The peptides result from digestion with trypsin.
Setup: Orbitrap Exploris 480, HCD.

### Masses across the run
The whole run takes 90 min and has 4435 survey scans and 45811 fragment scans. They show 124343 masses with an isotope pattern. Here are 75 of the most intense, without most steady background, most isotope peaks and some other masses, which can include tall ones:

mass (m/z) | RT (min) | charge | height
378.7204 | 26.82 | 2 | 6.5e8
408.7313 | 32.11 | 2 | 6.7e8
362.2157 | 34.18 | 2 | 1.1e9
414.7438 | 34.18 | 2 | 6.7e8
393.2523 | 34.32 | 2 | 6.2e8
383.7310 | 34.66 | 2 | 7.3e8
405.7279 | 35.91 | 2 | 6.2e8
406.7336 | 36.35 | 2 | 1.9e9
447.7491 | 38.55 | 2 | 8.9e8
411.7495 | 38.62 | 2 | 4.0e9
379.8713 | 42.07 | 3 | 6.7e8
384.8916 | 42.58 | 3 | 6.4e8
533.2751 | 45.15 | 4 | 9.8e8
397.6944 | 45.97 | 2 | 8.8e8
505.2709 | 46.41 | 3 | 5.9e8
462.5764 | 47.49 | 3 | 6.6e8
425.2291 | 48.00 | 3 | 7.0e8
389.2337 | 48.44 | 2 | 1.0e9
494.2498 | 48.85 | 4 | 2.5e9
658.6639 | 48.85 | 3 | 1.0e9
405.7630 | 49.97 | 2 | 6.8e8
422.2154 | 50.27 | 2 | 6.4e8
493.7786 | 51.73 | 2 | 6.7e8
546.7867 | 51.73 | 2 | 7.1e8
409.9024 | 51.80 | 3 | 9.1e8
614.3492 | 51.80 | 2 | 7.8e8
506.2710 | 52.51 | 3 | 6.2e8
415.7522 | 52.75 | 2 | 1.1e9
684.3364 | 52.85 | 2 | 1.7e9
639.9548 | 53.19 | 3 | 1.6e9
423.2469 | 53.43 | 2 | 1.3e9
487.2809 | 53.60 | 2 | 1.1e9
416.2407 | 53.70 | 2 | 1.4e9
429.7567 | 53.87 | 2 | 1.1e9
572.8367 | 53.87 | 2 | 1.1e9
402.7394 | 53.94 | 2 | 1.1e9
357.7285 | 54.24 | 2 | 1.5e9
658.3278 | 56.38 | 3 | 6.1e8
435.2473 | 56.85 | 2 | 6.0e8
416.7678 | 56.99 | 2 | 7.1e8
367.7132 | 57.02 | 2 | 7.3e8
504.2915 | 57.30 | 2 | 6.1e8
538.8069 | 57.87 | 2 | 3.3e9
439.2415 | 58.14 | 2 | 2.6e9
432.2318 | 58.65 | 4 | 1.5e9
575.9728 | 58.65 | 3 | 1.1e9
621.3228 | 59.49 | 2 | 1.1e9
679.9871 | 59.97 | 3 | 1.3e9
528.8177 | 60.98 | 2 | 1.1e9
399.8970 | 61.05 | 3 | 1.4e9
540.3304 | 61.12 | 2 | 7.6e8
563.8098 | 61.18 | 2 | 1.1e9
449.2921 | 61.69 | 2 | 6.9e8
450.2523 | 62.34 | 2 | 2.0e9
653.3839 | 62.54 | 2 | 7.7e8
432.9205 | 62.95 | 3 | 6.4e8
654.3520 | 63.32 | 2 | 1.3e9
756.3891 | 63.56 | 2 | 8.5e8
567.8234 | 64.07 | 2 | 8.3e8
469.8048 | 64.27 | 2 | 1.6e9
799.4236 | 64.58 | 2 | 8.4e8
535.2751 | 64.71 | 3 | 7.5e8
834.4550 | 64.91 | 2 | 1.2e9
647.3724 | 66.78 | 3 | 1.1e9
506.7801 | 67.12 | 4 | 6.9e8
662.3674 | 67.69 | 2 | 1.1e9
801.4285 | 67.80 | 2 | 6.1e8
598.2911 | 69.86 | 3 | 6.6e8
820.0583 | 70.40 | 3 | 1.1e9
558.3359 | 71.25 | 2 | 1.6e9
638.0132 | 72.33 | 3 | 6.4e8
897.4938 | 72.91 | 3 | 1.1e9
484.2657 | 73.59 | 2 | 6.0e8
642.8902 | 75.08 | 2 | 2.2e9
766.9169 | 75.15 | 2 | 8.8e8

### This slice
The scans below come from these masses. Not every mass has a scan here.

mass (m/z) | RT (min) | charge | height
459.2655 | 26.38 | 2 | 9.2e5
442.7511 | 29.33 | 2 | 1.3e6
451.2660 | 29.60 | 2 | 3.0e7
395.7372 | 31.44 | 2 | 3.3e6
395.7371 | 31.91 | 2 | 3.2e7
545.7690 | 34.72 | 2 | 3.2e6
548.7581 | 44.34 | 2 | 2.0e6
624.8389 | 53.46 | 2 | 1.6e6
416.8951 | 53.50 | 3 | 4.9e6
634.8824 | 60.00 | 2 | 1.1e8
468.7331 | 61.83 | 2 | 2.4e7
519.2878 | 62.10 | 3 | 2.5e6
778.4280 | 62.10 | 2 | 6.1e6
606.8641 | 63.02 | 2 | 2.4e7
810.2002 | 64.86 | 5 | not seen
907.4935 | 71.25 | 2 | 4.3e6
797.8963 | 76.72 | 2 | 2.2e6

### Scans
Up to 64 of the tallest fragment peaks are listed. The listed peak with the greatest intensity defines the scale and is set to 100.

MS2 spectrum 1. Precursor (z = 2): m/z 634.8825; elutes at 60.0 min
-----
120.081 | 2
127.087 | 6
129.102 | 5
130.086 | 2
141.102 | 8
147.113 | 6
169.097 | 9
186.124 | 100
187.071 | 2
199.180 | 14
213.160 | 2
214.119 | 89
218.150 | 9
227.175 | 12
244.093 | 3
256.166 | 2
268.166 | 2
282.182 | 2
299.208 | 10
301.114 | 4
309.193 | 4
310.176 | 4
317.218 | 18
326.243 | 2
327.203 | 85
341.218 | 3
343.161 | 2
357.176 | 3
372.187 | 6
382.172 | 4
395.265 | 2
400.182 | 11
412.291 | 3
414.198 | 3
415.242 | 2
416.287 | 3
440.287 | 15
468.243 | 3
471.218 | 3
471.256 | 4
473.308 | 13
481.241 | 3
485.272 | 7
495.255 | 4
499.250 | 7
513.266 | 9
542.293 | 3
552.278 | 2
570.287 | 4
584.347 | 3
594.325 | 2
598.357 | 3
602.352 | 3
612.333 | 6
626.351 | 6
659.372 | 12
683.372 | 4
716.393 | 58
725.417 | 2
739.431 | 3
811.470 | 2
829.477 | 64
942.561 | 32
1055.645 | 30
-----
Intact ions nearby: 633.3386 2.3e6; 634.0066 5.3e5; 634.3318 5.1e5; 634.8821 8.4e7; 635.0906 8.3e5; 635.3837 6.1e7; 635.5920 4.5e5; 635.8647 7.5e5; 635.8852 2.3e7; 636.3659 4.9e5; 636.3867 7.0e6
Fragment matches:
y1: 147.113
y2: 218.150
y3: 317.218
y4: 416.287
y5: 473.308
y6: 602.352
y7: 659.372
y8: 716.393
y9: 829.477
y9 2+: 415.242
y10: 942.561
y11: 1055.645
b2: 214.119
b3: 327.203
b4: 440.287
y1-H2O: 129.102
y1-NH3: 130.086
y9-H2O: 811.470
b3-H2O: 309.193
b3-NH3: 310.176
a2: 186.124
a3: 299.208
a4: 412.291
GE internal: 187.071
LI-CO internal: 199.180
VL internal: 213.160
LI internal: 227.175
GGE internal: 244.093
GVV internal: 256.166
GGEG internal: 301.114
VLI internal: 326.243
IIGG internal: 341.218
GEGV internal: 343.161
IGGE internal: 357.176
Ranked matches:
* NVLIIGGEGVVAK, 99%

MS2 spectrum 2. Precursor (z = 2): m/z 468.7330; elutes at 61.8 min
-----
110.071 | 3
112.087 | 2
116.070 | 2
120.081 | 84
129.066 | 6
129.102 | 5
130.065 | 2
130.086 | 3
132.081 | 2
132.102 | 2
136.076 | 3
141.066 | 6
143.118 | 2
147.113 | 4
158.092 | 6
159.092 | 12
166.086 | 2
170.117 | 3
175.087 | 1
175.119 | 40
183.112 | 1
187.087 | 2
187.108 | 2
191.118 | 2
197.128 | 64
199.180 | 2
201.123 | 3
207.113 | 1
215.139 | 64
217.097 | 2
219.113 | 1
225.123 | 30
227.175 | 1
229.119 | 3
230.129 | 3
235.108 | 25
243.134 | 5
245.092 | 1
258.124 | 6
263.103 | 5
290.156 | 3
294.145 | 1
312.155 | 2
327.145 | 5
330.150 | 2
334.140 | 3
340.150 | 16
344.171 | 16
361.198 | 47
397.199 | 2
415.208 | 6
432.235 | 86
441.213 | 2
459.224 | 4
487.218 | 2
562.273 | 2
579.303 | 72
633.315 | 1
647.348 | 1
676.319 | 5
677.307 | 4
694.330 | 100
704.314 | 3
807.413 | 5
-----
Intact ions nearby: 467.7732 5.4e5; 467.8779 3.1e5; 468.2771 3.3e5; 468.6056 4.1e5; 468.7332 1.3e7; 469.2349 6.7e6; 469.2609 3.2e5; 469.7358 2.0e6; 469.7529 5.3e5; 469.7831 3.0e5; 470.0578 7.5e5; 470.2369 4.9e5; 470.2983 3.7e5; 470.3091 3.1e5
Fragment matches:
y1: 175.119
y2: 361.198
y3: 432.235
y4: 579.303
y4 2+: 290.156
y5: 694.330
y6: 807.413
b2: 243.134
y1-NH3: 158.092
y2-NH3: 344.171
y3-NH3: 415.208
y4-NH3: 562.273
y5-H2O: 676.319
y5-NH3: 677.307
b2-H2O: 225.123
b3-H2O: 340.150
b4-H2O: 487.218
a2: 215.139
FA-CO internal: 191.118
LD-CO internal: 201.123
FA internal: 219.113
LD internal: 229.119
AW-CO internal: 230.129
DF-CO internal: 235.108
AW internal: 258.124
DF internal: 263.103
DFA internal: 334.140
imm(R-NH3): 112.087
imm(F): 120.081
imm(W): 159.092
Ranked matches:
* ELDFAWR, 99%

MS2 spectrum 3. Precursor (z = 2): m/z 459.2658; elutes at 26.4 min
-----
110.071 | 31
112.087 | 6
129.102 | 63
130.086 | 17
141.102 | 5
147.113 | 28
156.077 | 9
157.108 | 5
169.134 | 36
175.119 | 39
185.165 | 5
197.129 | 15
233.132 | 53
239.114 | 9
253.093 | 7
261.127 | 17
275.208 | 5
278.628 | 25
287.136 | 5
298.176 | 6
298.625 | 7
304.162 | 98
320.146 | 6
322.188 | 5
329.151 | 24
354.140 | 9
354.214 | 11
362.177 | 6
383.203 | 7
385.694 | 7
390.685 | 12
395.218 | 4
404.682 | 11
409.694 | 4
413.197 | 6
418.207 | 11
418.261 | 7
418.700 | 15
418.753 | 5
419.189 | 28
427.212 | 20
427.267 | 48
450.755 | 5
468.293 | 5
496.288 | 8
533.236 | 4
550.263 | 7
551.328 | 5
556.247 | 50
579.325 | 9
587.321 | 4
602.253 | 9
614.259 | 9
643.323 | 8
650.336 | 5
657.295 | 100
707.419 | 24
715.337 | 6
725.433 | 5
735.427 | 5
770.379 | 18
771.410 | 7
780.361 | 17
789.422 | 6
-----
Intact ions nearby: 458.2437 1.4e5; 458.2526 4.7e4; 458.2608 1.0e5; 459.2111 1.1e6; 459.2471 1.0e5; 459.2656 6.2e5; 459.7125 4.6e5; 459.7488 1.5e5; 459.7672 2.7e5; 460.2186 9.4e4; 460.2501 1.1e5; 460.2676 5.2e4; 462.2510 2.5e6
Fragment matches:
y1: 147.113
y2: 275.208
b3: 383.203
b4: 496.288
b5: 643.323
y1-H2O: 129.102
y1-NH3: 130.086
b5-CH4SO: 579.325
b6-CH4SO: 707.419
a4: 468.293
precursor-CH4SO 2+: 427.267
precursor-NH3 2+: 450.755
imm(R-NH3): 112.087
Ranked matches:
* RPEIM[+15.9949]KK, 90%
Another precursor seems to contribute: M[+15.9949]LTHDER, charge 2, m/z 459.21; its peaks: y1 175.119, b2 261.127, y2 304.162, b3 362.177, y3 419.189, y4 556.247, b5 614.259, y5 657.295, y6 770.379

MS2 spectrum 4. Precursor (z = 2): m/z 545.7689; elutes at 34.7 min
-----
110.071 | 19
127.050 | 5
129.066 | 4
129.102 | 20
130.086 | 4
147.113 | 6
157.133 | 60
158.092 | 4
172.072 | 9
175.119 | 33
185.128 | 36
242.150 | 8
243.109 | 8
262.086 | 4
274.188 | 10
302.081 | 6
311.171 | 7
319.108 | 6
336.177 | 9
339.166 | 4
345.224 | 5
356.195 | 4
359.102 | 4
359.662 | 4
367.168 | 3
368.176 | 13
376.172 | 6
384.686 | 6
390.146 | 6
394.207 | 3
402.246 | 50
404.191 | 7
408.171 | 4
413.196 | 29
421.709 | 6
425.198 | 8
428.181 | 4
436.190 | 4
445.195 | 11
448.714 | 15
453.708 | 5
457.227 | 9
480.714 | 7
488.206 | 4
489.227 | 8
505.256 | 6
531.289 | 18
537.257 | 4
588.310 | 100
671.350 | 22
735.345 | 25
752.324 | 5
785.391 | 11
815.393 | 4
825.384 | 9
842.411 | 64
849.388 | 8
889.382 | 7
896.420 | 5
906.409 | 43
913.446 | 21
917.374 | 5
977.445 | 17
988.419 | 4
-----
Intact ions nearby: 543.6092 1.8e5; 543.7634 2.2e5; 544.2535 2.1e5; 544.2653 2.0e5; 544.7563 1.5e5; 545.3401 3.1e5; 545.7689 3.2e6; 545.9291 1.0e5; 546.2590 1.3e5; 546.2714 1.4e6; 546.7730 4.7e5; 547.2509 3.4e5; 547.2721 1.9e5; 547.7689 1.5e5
Fragment matches:
y1: 175.119
y2: 274.188
y3: 345.224
y4: 402.246
y5: 531.289
y6: 588.310
y7: 735.345
y7 2+: 368.176
y8: 849.388
y8 2+: 425.198
y9: 906.409
y9 2+: 453.708
y10: 977.445
y10 2+: 489.227
b2: 185.128
b3: 242.150
b4: 356.195
y1-NH3: 158.092
y7-CH4SO: 671.350
y7-CH4SO 2+: 336.177
y7-NH3 2+: 359.662
y8-CH4SO: 785.391
y9-CH4SO: 842.411
y9-NH3: 889.382
y9-CH4SO 2+: 421.709
y9-NH3 2+: 445.195
y10-CH4SO: 913.446
y10-CH4SO 2+: 457.227
y10-NH3 2+: 480.714
b4-NH3: 339.166
a2: 157.133
precursor-NH3 2+: 537.257
AG internal: 129.066
GN internal: 172.072
AGN internal: 243.109
NM[+15.9949] internal: 262.086
GNM[+15.9949] internal: 319.108
AGNM[+15.9949] internal: 390.146
Ranked matches:
* LAGNM[+15.9949]GEGAVR, 99%

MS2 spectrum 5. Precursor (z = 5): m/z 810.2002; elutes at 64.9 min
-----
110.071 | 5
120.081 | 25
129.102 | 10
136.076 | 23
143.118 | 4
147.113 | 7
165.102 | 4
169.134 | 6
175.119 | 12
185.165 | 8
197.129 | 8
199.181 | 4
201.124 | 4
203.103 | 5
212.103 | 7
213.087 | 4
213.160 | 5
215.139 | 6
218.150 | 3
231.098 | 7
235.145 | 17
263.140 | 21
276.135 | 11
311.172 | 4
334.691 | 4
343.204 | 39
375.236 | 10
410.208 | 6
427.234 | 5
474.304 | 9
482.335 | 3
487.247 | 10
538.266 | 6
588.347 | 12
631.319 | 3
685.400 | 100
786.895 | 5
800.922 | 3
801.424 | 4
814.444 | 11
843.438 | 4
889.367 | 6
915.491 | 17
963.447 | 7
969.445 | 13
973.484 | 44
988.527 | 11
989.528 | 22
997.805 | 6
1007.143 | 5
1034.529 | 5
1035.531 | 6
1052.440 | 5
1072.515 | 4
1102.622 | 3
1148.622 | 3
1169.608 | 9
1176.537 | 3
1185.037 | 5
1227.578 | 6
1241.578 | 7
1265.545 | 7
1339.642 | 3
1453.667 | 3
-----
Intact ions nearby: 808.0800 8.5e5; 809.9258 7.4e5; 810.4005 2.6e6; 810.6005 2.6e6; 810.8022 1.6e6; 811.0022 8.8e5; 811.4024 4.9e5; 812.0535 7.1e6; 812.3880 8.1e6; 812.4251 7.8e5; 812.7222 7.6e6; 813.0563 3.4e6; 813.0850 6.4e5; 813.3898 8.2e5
Fragment matches:
y1: 175.119
y3: 375.236
y4: 474.304
y5: 588.347
y6: 685.400
y6 2+: 343.204
y7: 814.444
y8: 915.491
b2: 263.140
b3: 410.208
b4: 538.266
b13 2+: 786.895
b14 2+: 843.438
b26 2+: 1453.667
b26 3+: 969.445
b27 3+: 1007.143
y6-NH3 2+: 334.691
a2: 235.145
LT-H2O internal: 197.129
SL internal: 201.124
TE-CO internal: 203.103
PN internal: 212.103
TE-H2O internal: 213.087
LT internal: 215.139
TE internal: 231.098
FQ internal: 276.135
PNV internal: 311.172
imm(H): 110.071
imm(F): 120.081
imm(Y): 136.076
Ranked matches:
* VYFQPEGHKFPIEIGSC[+57.0215]NFTSHGESGLLTEPNVSLR, 90%

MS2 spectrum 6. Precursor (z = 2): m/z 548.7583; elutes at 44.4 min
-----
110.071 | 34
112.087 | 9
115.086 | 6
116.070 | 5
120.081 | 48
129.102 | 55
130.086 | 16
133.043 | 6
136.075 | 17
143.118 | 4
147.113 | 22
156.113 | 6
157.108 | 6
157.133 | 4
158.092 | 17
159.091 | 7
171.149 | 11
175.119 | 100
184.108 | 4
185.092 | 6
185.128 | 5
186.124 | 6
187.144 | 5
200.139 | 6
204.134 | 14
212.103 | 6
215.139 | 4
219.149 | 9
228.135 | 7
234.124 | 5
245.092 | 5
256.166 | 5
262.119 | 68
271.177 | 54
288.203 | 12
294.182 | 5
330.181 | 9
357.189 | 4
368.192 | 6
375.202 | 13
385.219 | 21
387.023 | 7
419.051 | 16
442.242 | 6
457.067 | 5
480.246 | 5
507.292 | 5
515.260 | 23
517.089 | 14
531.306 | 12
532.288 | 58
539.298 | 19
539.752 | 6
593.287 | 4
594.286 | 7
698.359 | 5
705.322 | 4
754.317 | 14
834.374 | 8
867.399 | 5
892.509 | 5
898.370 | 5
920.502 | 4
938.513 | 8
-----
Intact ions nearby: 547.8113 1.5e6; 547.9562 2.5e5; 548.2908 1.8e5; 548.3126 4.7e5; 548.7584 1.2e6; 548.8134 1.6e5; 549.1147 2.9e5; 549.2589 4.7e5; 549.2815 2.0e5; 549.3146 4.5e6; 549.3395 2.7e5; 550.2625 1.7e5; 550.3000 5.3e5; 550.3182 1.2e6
Fragment matches:
y1: 147.113
y2: 204.134
y4: 480.246
y5: 594.286
y6: 754.317
y7: 867.399
y1-H2O: 129.102
y1-NH3: 130.086
y2-H2O: 186.124
b2-H2O: 212.103
precursor-H2O 2+: 539.752
imm(F): 120.081
imm(C(cam)): 133.043
Ranked matches:
* QTIC[+57.0215]NFEGK, 99%

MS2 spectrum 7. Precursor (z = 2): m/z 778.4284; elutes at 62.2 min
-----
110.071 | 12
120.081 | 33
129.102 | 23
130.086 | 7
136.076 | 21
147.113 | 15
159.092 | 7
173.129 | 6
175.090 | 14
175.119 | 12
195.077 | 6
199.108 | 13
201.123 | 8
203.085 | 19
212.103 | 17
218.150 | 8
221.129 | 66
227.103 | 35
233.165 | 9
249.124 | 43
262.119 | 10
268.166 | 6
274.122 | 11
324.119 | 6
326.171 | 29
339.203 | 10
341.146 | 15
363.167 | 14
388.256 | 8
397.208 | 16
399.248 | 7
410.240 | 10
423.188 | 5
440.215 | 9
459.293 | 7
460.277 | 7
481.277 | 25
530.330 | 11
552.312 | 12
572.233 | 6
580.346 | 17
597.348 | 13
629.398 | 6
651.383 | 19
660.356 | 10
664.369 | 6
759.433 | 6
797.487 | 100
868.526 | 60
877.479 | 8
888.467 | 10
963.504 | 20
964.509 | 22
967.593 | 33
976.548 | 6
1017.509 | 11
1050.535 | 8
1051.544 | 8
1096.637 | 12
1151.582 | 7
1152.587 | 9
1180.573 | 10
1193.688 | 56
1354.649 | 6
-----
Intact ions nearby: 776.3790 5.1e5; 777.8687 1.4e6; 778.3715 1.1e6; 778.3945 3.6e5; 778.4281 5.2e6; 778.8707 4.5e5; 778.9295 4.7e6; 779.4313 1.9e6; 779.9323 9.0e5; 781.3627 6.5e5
Fragment matches:
y1: 147.113
y2: 218.150
y4: 388.256
y5: 459.293
y6: 530.330
y7: 629.398
y9: 797.487
y9 2+: 399.248
y10: 868.526
y11: 967.593
y12: 1096.637
y13: 1193.688
y13 2+: 597.348
b2: 249.124
b3: 363.167
y1-H2O: 129.102
y1-NH3: 130.086
y2-NH3: 201.123
b5-NH3: 572.233
b12-NH3: 1151.582
a2: 221.129
PE-CO internal: 199.108
NP internal: 212.103
PE internal: 227.103
FN internal: 262.119
VAP internal: 268.166
PEV internal: 326.171
VAPA internal: 339.203
NPE internal: 341.146
PEVA internal: 397.208
PAVAA internal: 410.240
NPEV internal: 440.215
PAVAAA internal: 481.277
imm(F): 120.081
b12-NH3 isotope: 1152.587
Ranked matches:
* TFNPEVAPAVAAAVAK, 99%

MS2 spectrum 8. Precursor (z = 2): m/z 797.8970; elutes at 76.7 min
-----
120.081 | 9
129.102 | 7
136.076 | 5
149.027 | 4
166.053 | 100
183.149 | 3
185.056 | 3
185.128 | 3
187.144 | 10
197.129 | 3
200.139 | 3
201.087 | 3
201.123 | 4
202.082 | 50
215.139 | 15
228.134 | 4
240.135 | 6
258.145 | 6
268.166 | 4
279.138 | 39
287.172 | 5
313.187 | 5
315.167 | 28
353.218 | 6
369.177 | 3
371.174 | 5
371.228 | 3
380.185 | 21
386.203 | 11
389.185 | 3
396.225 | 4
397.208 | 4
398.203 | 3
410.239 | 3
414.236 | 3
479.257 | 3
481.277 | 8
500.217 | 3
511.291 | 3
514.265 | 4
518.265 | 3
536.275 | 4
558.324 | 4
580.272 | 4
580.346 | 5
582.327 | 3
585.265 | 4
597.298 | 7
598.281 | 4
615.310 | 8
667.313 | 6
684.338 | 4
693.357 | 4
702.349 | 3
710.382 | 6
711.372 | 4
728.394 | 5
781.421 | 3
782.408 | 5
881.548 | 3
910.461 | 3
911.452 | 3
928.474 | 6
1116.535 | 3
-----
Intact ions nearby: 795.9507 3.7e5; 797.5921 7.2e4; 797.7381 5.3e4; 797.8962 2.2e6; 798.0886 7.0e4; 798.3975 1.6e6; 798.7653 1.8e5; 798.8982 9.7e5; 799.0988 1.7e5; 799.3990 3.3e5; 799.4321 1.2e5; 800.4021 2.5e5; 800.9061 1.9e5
Fragment matches:
y1: 166.053
y2: 279.138
y3: 380.185
y4: 479.257
y5: 536.275
y6: 667.313
b2: 202.082
b3: 315.167
b4: 386.203
b5: 514.265
b6: 615.310
b7: 728.394
b9: 928.474
b11: 1116.535
y2-CH4SO: 215.139
y5-H2O: 518.265
b2-NH3: 185.056
b4-NH3: 369.177
b6-H2O: 597.298
b6-NH3: 598.281
b7-H2O: 710.382
b7-NH3: 711.372
b8-H2O: 781.421
b8-NH3: 782.408
b9-H2O: 910.461
b9-NH3: 911.452
a3: 287.172
IA internal: 185.128
NI-CO internal: 200.139
AE internal: 201.087
VT internal: 201.123
NI internal: 228.134
GVT-H2O internal: 240.135
GVT internal: 258.145
IAQ internal: 313.187
GVTL internal: 371.228
MGVT internal: 389.185
IAQT internal: 414.236
Ranked matches:
* SNIAQTLAEMGVTLM[+15.9949], 99%

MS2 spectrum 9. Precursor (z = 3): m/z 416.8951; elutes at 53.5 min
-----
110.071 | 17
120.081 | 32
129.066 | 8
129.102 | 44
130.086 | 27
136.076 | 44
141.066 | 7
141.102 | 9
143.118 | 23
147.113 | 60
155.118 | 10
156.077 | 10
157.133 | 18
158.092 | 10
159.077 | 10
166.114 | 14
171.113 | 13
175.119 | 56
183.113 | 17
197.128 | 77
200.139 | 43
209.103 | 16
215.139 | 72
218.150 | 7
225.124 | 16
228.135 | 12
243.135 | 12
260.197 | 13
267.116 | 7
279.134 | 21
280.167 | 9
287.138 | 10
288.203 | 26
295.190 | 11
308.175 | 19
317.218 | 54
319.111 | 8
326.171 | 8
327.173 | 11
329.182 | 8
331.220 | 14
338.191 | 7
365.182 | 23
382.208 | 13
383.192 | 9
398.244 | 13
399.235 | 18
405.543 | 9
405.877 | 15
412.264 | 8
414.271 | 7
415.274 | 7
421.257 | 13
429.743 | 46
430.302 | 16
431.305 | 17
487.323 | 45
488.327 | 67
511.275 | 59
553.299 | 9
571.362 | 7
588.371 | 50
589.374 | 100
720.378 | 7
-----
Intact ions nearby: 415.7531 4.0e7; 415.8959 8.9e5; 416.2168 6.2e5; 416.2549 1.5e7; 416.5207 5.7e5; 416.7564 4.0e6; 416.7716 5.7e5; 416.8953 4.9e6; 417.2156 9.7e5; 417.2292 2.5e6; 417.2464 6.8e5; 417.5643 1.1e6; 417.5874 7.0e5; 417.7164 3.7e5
Fragment matches:
y1: 175.119
y2: 331.220
y2 2+: 166.114
y4 2+: 280.167
y7 2+: 429.743
y8 2+: 511.275
b2: 228.135
y1-NH3: 158.092
a2: 200.139
imm(Y): 136.076
Ranked matches:
* NLYGLEIDRR, 98%

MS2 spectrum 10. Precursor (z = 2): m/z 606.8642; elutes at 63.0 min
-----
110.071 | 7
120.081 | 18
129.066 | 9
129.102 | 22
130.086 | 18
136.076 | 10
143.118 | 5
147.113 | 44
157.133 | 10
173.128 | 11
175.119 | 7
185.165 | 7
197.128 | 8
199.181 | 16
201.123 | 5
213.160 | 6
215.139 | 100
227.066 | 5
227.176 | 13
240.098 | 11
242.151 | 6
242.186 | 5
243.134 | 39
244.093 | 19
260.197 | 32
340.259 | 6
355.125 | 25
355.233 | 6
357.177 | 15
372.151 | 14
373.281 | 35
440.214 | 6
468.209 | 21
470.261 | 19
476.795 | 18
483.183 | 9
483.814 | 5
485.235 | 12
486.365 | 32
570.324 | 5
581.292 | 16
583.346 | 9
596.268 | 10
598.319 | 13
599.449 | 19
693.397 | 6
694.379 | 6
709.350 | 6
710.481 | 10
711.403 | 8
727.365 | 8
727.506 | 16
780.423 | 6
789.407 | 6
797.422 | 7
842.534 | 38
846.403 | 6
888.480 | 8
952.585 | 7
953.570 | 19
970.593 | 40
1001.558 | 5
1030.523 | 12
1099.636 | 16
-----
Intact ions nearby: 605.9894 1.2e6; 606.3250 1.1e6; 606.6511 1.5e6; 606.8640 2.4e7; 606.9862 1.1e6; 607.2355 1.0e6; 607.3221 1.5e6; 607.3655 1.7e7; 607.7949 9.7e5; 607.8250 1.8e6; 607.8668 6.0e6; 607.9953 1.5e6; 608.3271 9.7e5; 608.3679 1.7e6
Fragment matches:
y1: 147.113
y2: 260.197
y3: 373.281
y4: 486.365
y5: 599.449
y6: 727.506
y7: 842.534
y8: 970.593
y9: 1099.636
b2: 243.134
b6: 727.365
y1-H2O: 129.102
y1-NH3: 130.086
y2-H2O: 242.186
y6-NH3: 710.481
y8-H2O: 952.585
y8-NH3: 953.570
y8-H2O 2+: 476.795
b4-H2O: 468.209
b5-H2O: 596.268
b6-H2O: 709.350
a2: 215.139
LL-CO internal: 199.181
LL internal: 227.176
QL internal: 242.151
QD internal: 244.093
LLL internal: 340.259
QLL internal: 355.233
DQL internal: 357.177
QDQ internal: 372.151
DQLL internal: 470.261
QDQL internal: 485.235
Ranked matches:
* LEQDQLLLLK, 99%

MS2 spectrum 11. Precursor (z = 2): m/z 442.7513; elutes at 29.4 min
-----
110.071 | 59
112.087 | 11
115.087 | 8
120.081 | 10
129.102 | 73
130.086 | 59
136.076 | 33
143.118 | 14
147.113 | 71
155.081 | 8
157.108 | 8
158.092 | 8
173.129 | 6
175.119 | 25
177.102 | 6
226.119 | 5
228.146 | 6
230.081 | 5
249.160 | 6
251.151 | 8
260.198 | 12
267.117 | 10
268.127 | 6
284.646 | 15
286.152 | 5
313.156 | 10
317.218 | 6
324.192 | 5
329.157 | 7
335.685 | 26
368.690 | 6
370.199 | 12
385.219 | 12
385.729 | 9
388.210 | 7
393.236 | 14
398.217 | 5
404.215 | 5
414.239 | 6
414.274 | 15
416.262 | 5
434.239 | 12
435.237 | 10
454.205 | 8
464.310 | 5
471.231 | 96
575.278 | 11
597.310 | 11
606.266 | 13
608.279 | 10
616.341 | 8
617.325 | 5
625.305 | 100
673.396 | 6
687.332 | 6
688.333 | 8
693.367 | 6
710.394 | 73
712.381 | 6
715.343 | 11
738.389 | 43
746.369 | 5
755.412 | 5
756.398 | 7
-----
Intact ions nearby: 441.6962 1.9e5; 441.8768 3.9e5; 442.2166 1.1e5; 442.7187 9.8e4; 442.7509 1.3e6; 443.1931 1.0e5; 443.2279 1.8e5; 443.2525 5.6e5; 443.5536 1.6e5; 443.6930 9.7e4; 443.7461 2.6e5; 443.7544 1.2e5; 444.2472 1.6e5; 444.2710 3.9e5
Fragment matches:
y1: 147.113
y2: 260.198
y3: 317.218
y4: 414.274
b2: 286.152
b4: 471.231
b5 2+: 284.646
b6: 625.305
b6 2+: 313.156
b7: 738.389
y1-H2O: 129.102
y1-NH3: 130.086
b4-NH3: 454.205
b6-NH3: 608.279
a6: 597.310
a7: 710.394
precursor-NH3 2+: 434.239
PG internal: 155.081
imm(R-NH3): 112.087
Ranked matches:
* REANPGLK, 98%

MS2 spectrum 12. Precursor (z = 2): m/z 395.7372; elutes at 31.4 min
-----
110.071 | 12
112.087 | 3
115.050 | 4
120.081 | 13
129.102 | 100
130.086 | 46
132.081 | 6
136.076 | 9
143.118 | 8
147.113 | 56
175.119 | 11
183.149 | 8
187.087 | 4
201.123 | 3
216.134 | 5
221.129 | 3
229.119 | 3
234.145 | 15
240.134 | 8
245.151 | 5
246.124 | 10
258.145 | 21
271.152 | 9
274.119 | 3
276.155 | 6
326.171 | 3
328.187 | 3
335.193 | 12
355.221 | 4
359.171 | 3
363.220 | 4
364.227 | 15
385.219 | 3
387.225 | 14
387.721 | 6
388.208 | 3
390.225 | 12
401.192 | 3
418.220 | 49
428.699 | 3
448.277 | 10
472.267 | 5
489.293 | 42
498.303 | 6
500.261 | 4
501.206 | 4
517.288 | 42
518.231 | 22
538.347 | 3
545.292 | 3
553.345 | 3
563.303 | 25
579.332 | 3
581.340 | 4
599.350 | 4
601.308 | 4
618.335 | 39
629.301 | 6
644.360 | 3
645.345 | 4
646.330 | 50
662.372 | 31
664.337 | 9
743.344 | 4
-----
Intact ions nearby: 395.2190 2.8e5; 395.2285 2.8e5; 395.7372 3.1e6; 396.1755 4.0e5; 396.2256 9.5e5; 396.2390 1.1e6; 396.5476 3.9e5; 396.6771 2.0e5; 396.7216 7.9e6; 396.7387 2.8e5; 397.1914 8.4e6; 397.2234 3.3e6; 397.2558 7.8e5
Fragment matches:
y1: 147.113
y2: 234.145
y3: 335.193
y4: 448.277
y5: 563.303
y6: 662.372
b6: 644.360
y1-H2O: 129.102
y1-NH3: 130.086
y2-H2O: 216.134
y5-H2O: 545.292
y6-NH3: 645.345
b3-NH3: 326.171
precursor-NH3 2+: 387.225
VDL internal: 328.187
Ranked matches:
* KVDLTSK, 99%

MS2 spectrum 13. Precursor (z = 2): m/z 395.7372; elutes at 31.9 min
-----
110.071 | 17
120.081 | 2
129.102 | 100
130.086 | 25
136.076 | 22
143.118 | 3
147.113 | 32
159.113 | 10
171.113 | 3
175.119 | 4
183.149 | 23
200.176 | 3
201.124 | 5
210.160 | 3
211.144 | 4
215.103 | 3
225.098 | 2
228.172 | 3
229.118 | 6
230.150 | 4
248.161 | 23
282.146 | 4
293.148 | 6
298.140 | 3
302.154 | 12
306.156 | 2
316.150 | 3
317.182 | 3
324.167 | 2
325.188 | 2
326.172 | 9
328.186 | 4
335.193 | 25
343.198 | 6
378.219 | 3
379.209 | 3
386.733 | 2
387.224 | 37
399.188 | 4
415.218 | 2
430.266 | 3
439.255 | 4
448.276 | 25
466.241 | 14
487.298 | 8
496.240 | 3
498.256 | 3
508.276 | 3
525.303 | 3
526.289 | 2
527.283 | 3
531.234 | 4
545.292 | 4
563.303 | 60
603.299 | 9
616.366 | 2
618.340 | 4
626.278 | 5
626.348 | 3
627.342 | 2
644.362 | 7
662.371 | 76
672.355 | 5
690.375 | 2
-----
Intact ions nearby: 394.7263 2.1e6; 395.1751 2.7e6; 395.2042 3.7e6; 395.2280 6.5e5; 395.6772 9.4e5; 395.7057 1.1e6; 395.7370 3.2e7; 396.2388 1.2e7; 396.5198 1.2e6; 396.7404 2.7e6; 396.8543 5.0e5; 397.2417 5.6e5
Fragment matches:
y1: 147.113
y2: 248.161
y3: 335.193
y4: 448.276
y5: 563.303
y6: 662.371
b2: 228.172
b3: 343.198
b6: 644.362
y1-H2O: 129.102
y1-NH3: 130.086
y2-H2O: 230.150
y3-H2O: 317.182
y4-H2O: 430.266
y5-H2O: 545.292
b2-H2O: 210.160
b2-NH3: 211.144
b3-H2O: 325.188
b3-NH3: 326.172
b4-NH3: 439.255
b5-H2O: 525.303
b5-NH3: 526.289
b6-H2O: 626.348
a2: 200.176
a6: 616.366
precursor-H2O 2+: 386.733
precursor-NH3 2+: 387.224
LS internal: 201.124
VD internal: 215.103
DL internal: 229.118
DLS-H2O internal: 298.140
DLS internal: 316.150
VDL internal: 328.186
VDLS internal: 415.218
Ranked matches:
* KVDLSTK, 65%
* KVDLTSK, 10%
Two adjacent residues could be the other way round.

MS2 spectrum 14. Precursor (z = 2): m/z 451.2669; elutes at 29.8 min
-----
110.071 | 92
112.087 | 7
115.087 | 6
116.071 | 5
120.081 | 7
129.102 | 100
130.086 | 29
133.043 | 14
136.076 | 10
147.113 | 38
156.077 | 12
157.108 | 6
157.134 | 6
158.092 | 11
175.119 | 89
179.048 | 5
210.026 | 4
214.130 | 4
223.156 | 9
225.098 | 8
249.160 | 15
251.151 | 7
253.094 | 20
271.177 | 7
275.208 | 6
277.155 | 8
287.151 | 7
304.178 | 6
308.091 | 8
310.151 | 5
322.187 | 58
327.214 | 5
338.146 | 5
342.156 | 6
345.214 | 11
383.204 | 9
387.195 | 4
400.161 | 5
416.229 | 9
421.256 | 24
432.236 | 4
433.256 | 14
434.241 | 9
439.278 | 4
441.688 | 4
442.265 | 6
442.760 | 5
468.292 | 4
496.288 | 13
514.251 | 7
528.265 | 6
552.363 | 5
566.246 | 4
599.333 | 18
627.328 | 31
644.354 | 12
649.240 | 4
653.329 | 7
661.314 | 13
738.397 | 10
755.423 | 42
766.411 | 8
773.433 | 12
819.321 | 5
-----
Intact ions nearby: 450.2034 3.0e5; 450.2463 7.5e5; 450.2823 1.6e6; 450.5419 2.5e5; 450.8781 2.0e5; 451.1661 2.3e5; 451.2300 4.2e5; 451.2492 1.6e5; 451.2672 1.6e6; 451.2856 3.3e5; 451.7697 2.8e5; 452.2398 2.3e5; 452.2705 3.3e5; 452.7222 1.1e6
Relative to scan 3, this peptide measures about 16.00 Da lighter. Recurring here: scan 3's b3, b4, y1 and y2. Moved by the same mass: that scan's b5 to 627.328.
Fragment matches:
y1: 147.113
y2: 275.208
b3: 383.204
b4: 496.288
b5: 627.328
b6: 755.423
y1-H2O: 129.102
y1-NH3: 130.086
b6-NH3: 738.397
a4: 468.292
a5: 599.333
precursor-H2O 2+: 442.265
imm(R-NH3): 112.087
Ranked matches:
* RPEIMKK, 95%

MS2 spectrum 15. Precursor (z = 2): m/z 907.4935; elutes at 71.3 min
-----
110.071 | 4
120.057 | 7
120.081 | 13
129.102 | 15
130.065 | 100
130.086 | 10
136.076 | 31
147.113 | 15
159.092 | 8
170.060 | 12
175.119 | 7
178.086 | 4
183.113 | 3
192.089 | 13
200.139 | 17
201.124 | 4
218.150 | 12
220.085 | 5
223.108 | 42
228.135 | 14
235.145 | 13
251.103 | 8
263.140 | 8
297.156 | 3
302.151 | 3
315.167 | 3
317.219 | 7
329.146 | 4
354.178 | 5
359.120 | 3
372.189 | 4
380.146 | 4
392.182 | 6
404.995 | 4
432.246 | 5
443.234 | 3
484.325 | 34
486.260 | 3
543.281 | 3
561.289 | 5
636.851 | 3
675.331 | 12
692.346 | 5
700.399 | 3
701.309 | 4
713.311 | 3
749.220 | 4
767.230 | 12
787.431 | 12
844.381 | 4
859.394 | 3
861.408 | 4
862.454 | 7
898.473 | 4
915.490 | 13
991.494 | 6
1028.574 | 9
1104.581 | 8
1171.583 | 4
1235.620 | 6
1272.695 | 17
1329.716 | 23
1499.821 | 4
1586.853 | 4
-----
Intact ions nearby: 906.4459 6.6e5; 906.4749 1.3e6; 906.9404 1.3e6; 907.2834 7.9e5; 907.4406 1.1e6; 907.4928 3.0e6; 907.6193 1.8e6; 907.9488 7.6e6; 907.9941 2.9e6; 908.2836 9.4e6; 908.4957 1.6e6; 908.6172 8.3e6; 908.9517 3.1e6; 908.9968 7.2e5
Fragment matches:
y1: 175.119
y4: 484.325
y6: 700.399
y7: 787.431
y8: 915.490
y9: 1028.574
y11: 1272.695
y11 2+: 636.851
y12: 1329.716
y14: 1499.821
y15: 1586.853
b2: 228.135
b3: 315.167
b4: 372.189
b3-H2O: 297.156
b4-H2O: 354.178
a2: 200.139
GPF internal: 302.151
imm(F): 120.081
Ranked matches:
* NLSGLGPFLQSTDPVLR, 99%

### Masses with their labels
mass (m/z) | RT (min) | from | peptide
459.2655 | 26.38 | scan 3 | RPEIM[+15.9949]KK
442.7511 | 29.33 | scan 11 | REANPGLK
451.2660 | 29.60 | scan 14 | RPEIMKK
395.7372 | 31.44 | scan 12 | KVDLTSK
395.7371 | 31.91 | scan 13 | KVDLSTK (uncertain)
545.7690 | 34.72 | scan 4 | LAGNM[+15.9949]GEGAVR
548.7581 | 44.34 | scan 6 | QTIC[+57.0215]NFEGK
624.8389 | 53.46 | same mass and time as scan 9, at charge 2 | NLYGLEIDRR
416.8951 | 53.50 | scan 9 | NLYGLEIDRR
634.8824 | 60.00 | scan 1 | NVLIIGGEGVVAK
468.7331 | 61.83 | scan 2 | ELDFAWR
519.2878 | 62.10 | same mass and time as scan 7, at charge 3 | TFNPEVAPAVAAAVAK
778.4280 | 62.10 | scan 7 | TFNPEVAPAVAAAVAK
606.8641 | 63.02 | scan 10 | LEQDQLLLLK
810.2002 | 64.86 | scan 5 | VYFQPEGHKFPIEIGSC[+57.0215]NFTSHGESGLLTEPNVSLR
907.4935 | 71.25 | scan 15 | NLSGLGPFLQSTDPVLR
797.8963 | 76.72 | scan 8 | SNIAQTLAEMGVTLM[+15.9949]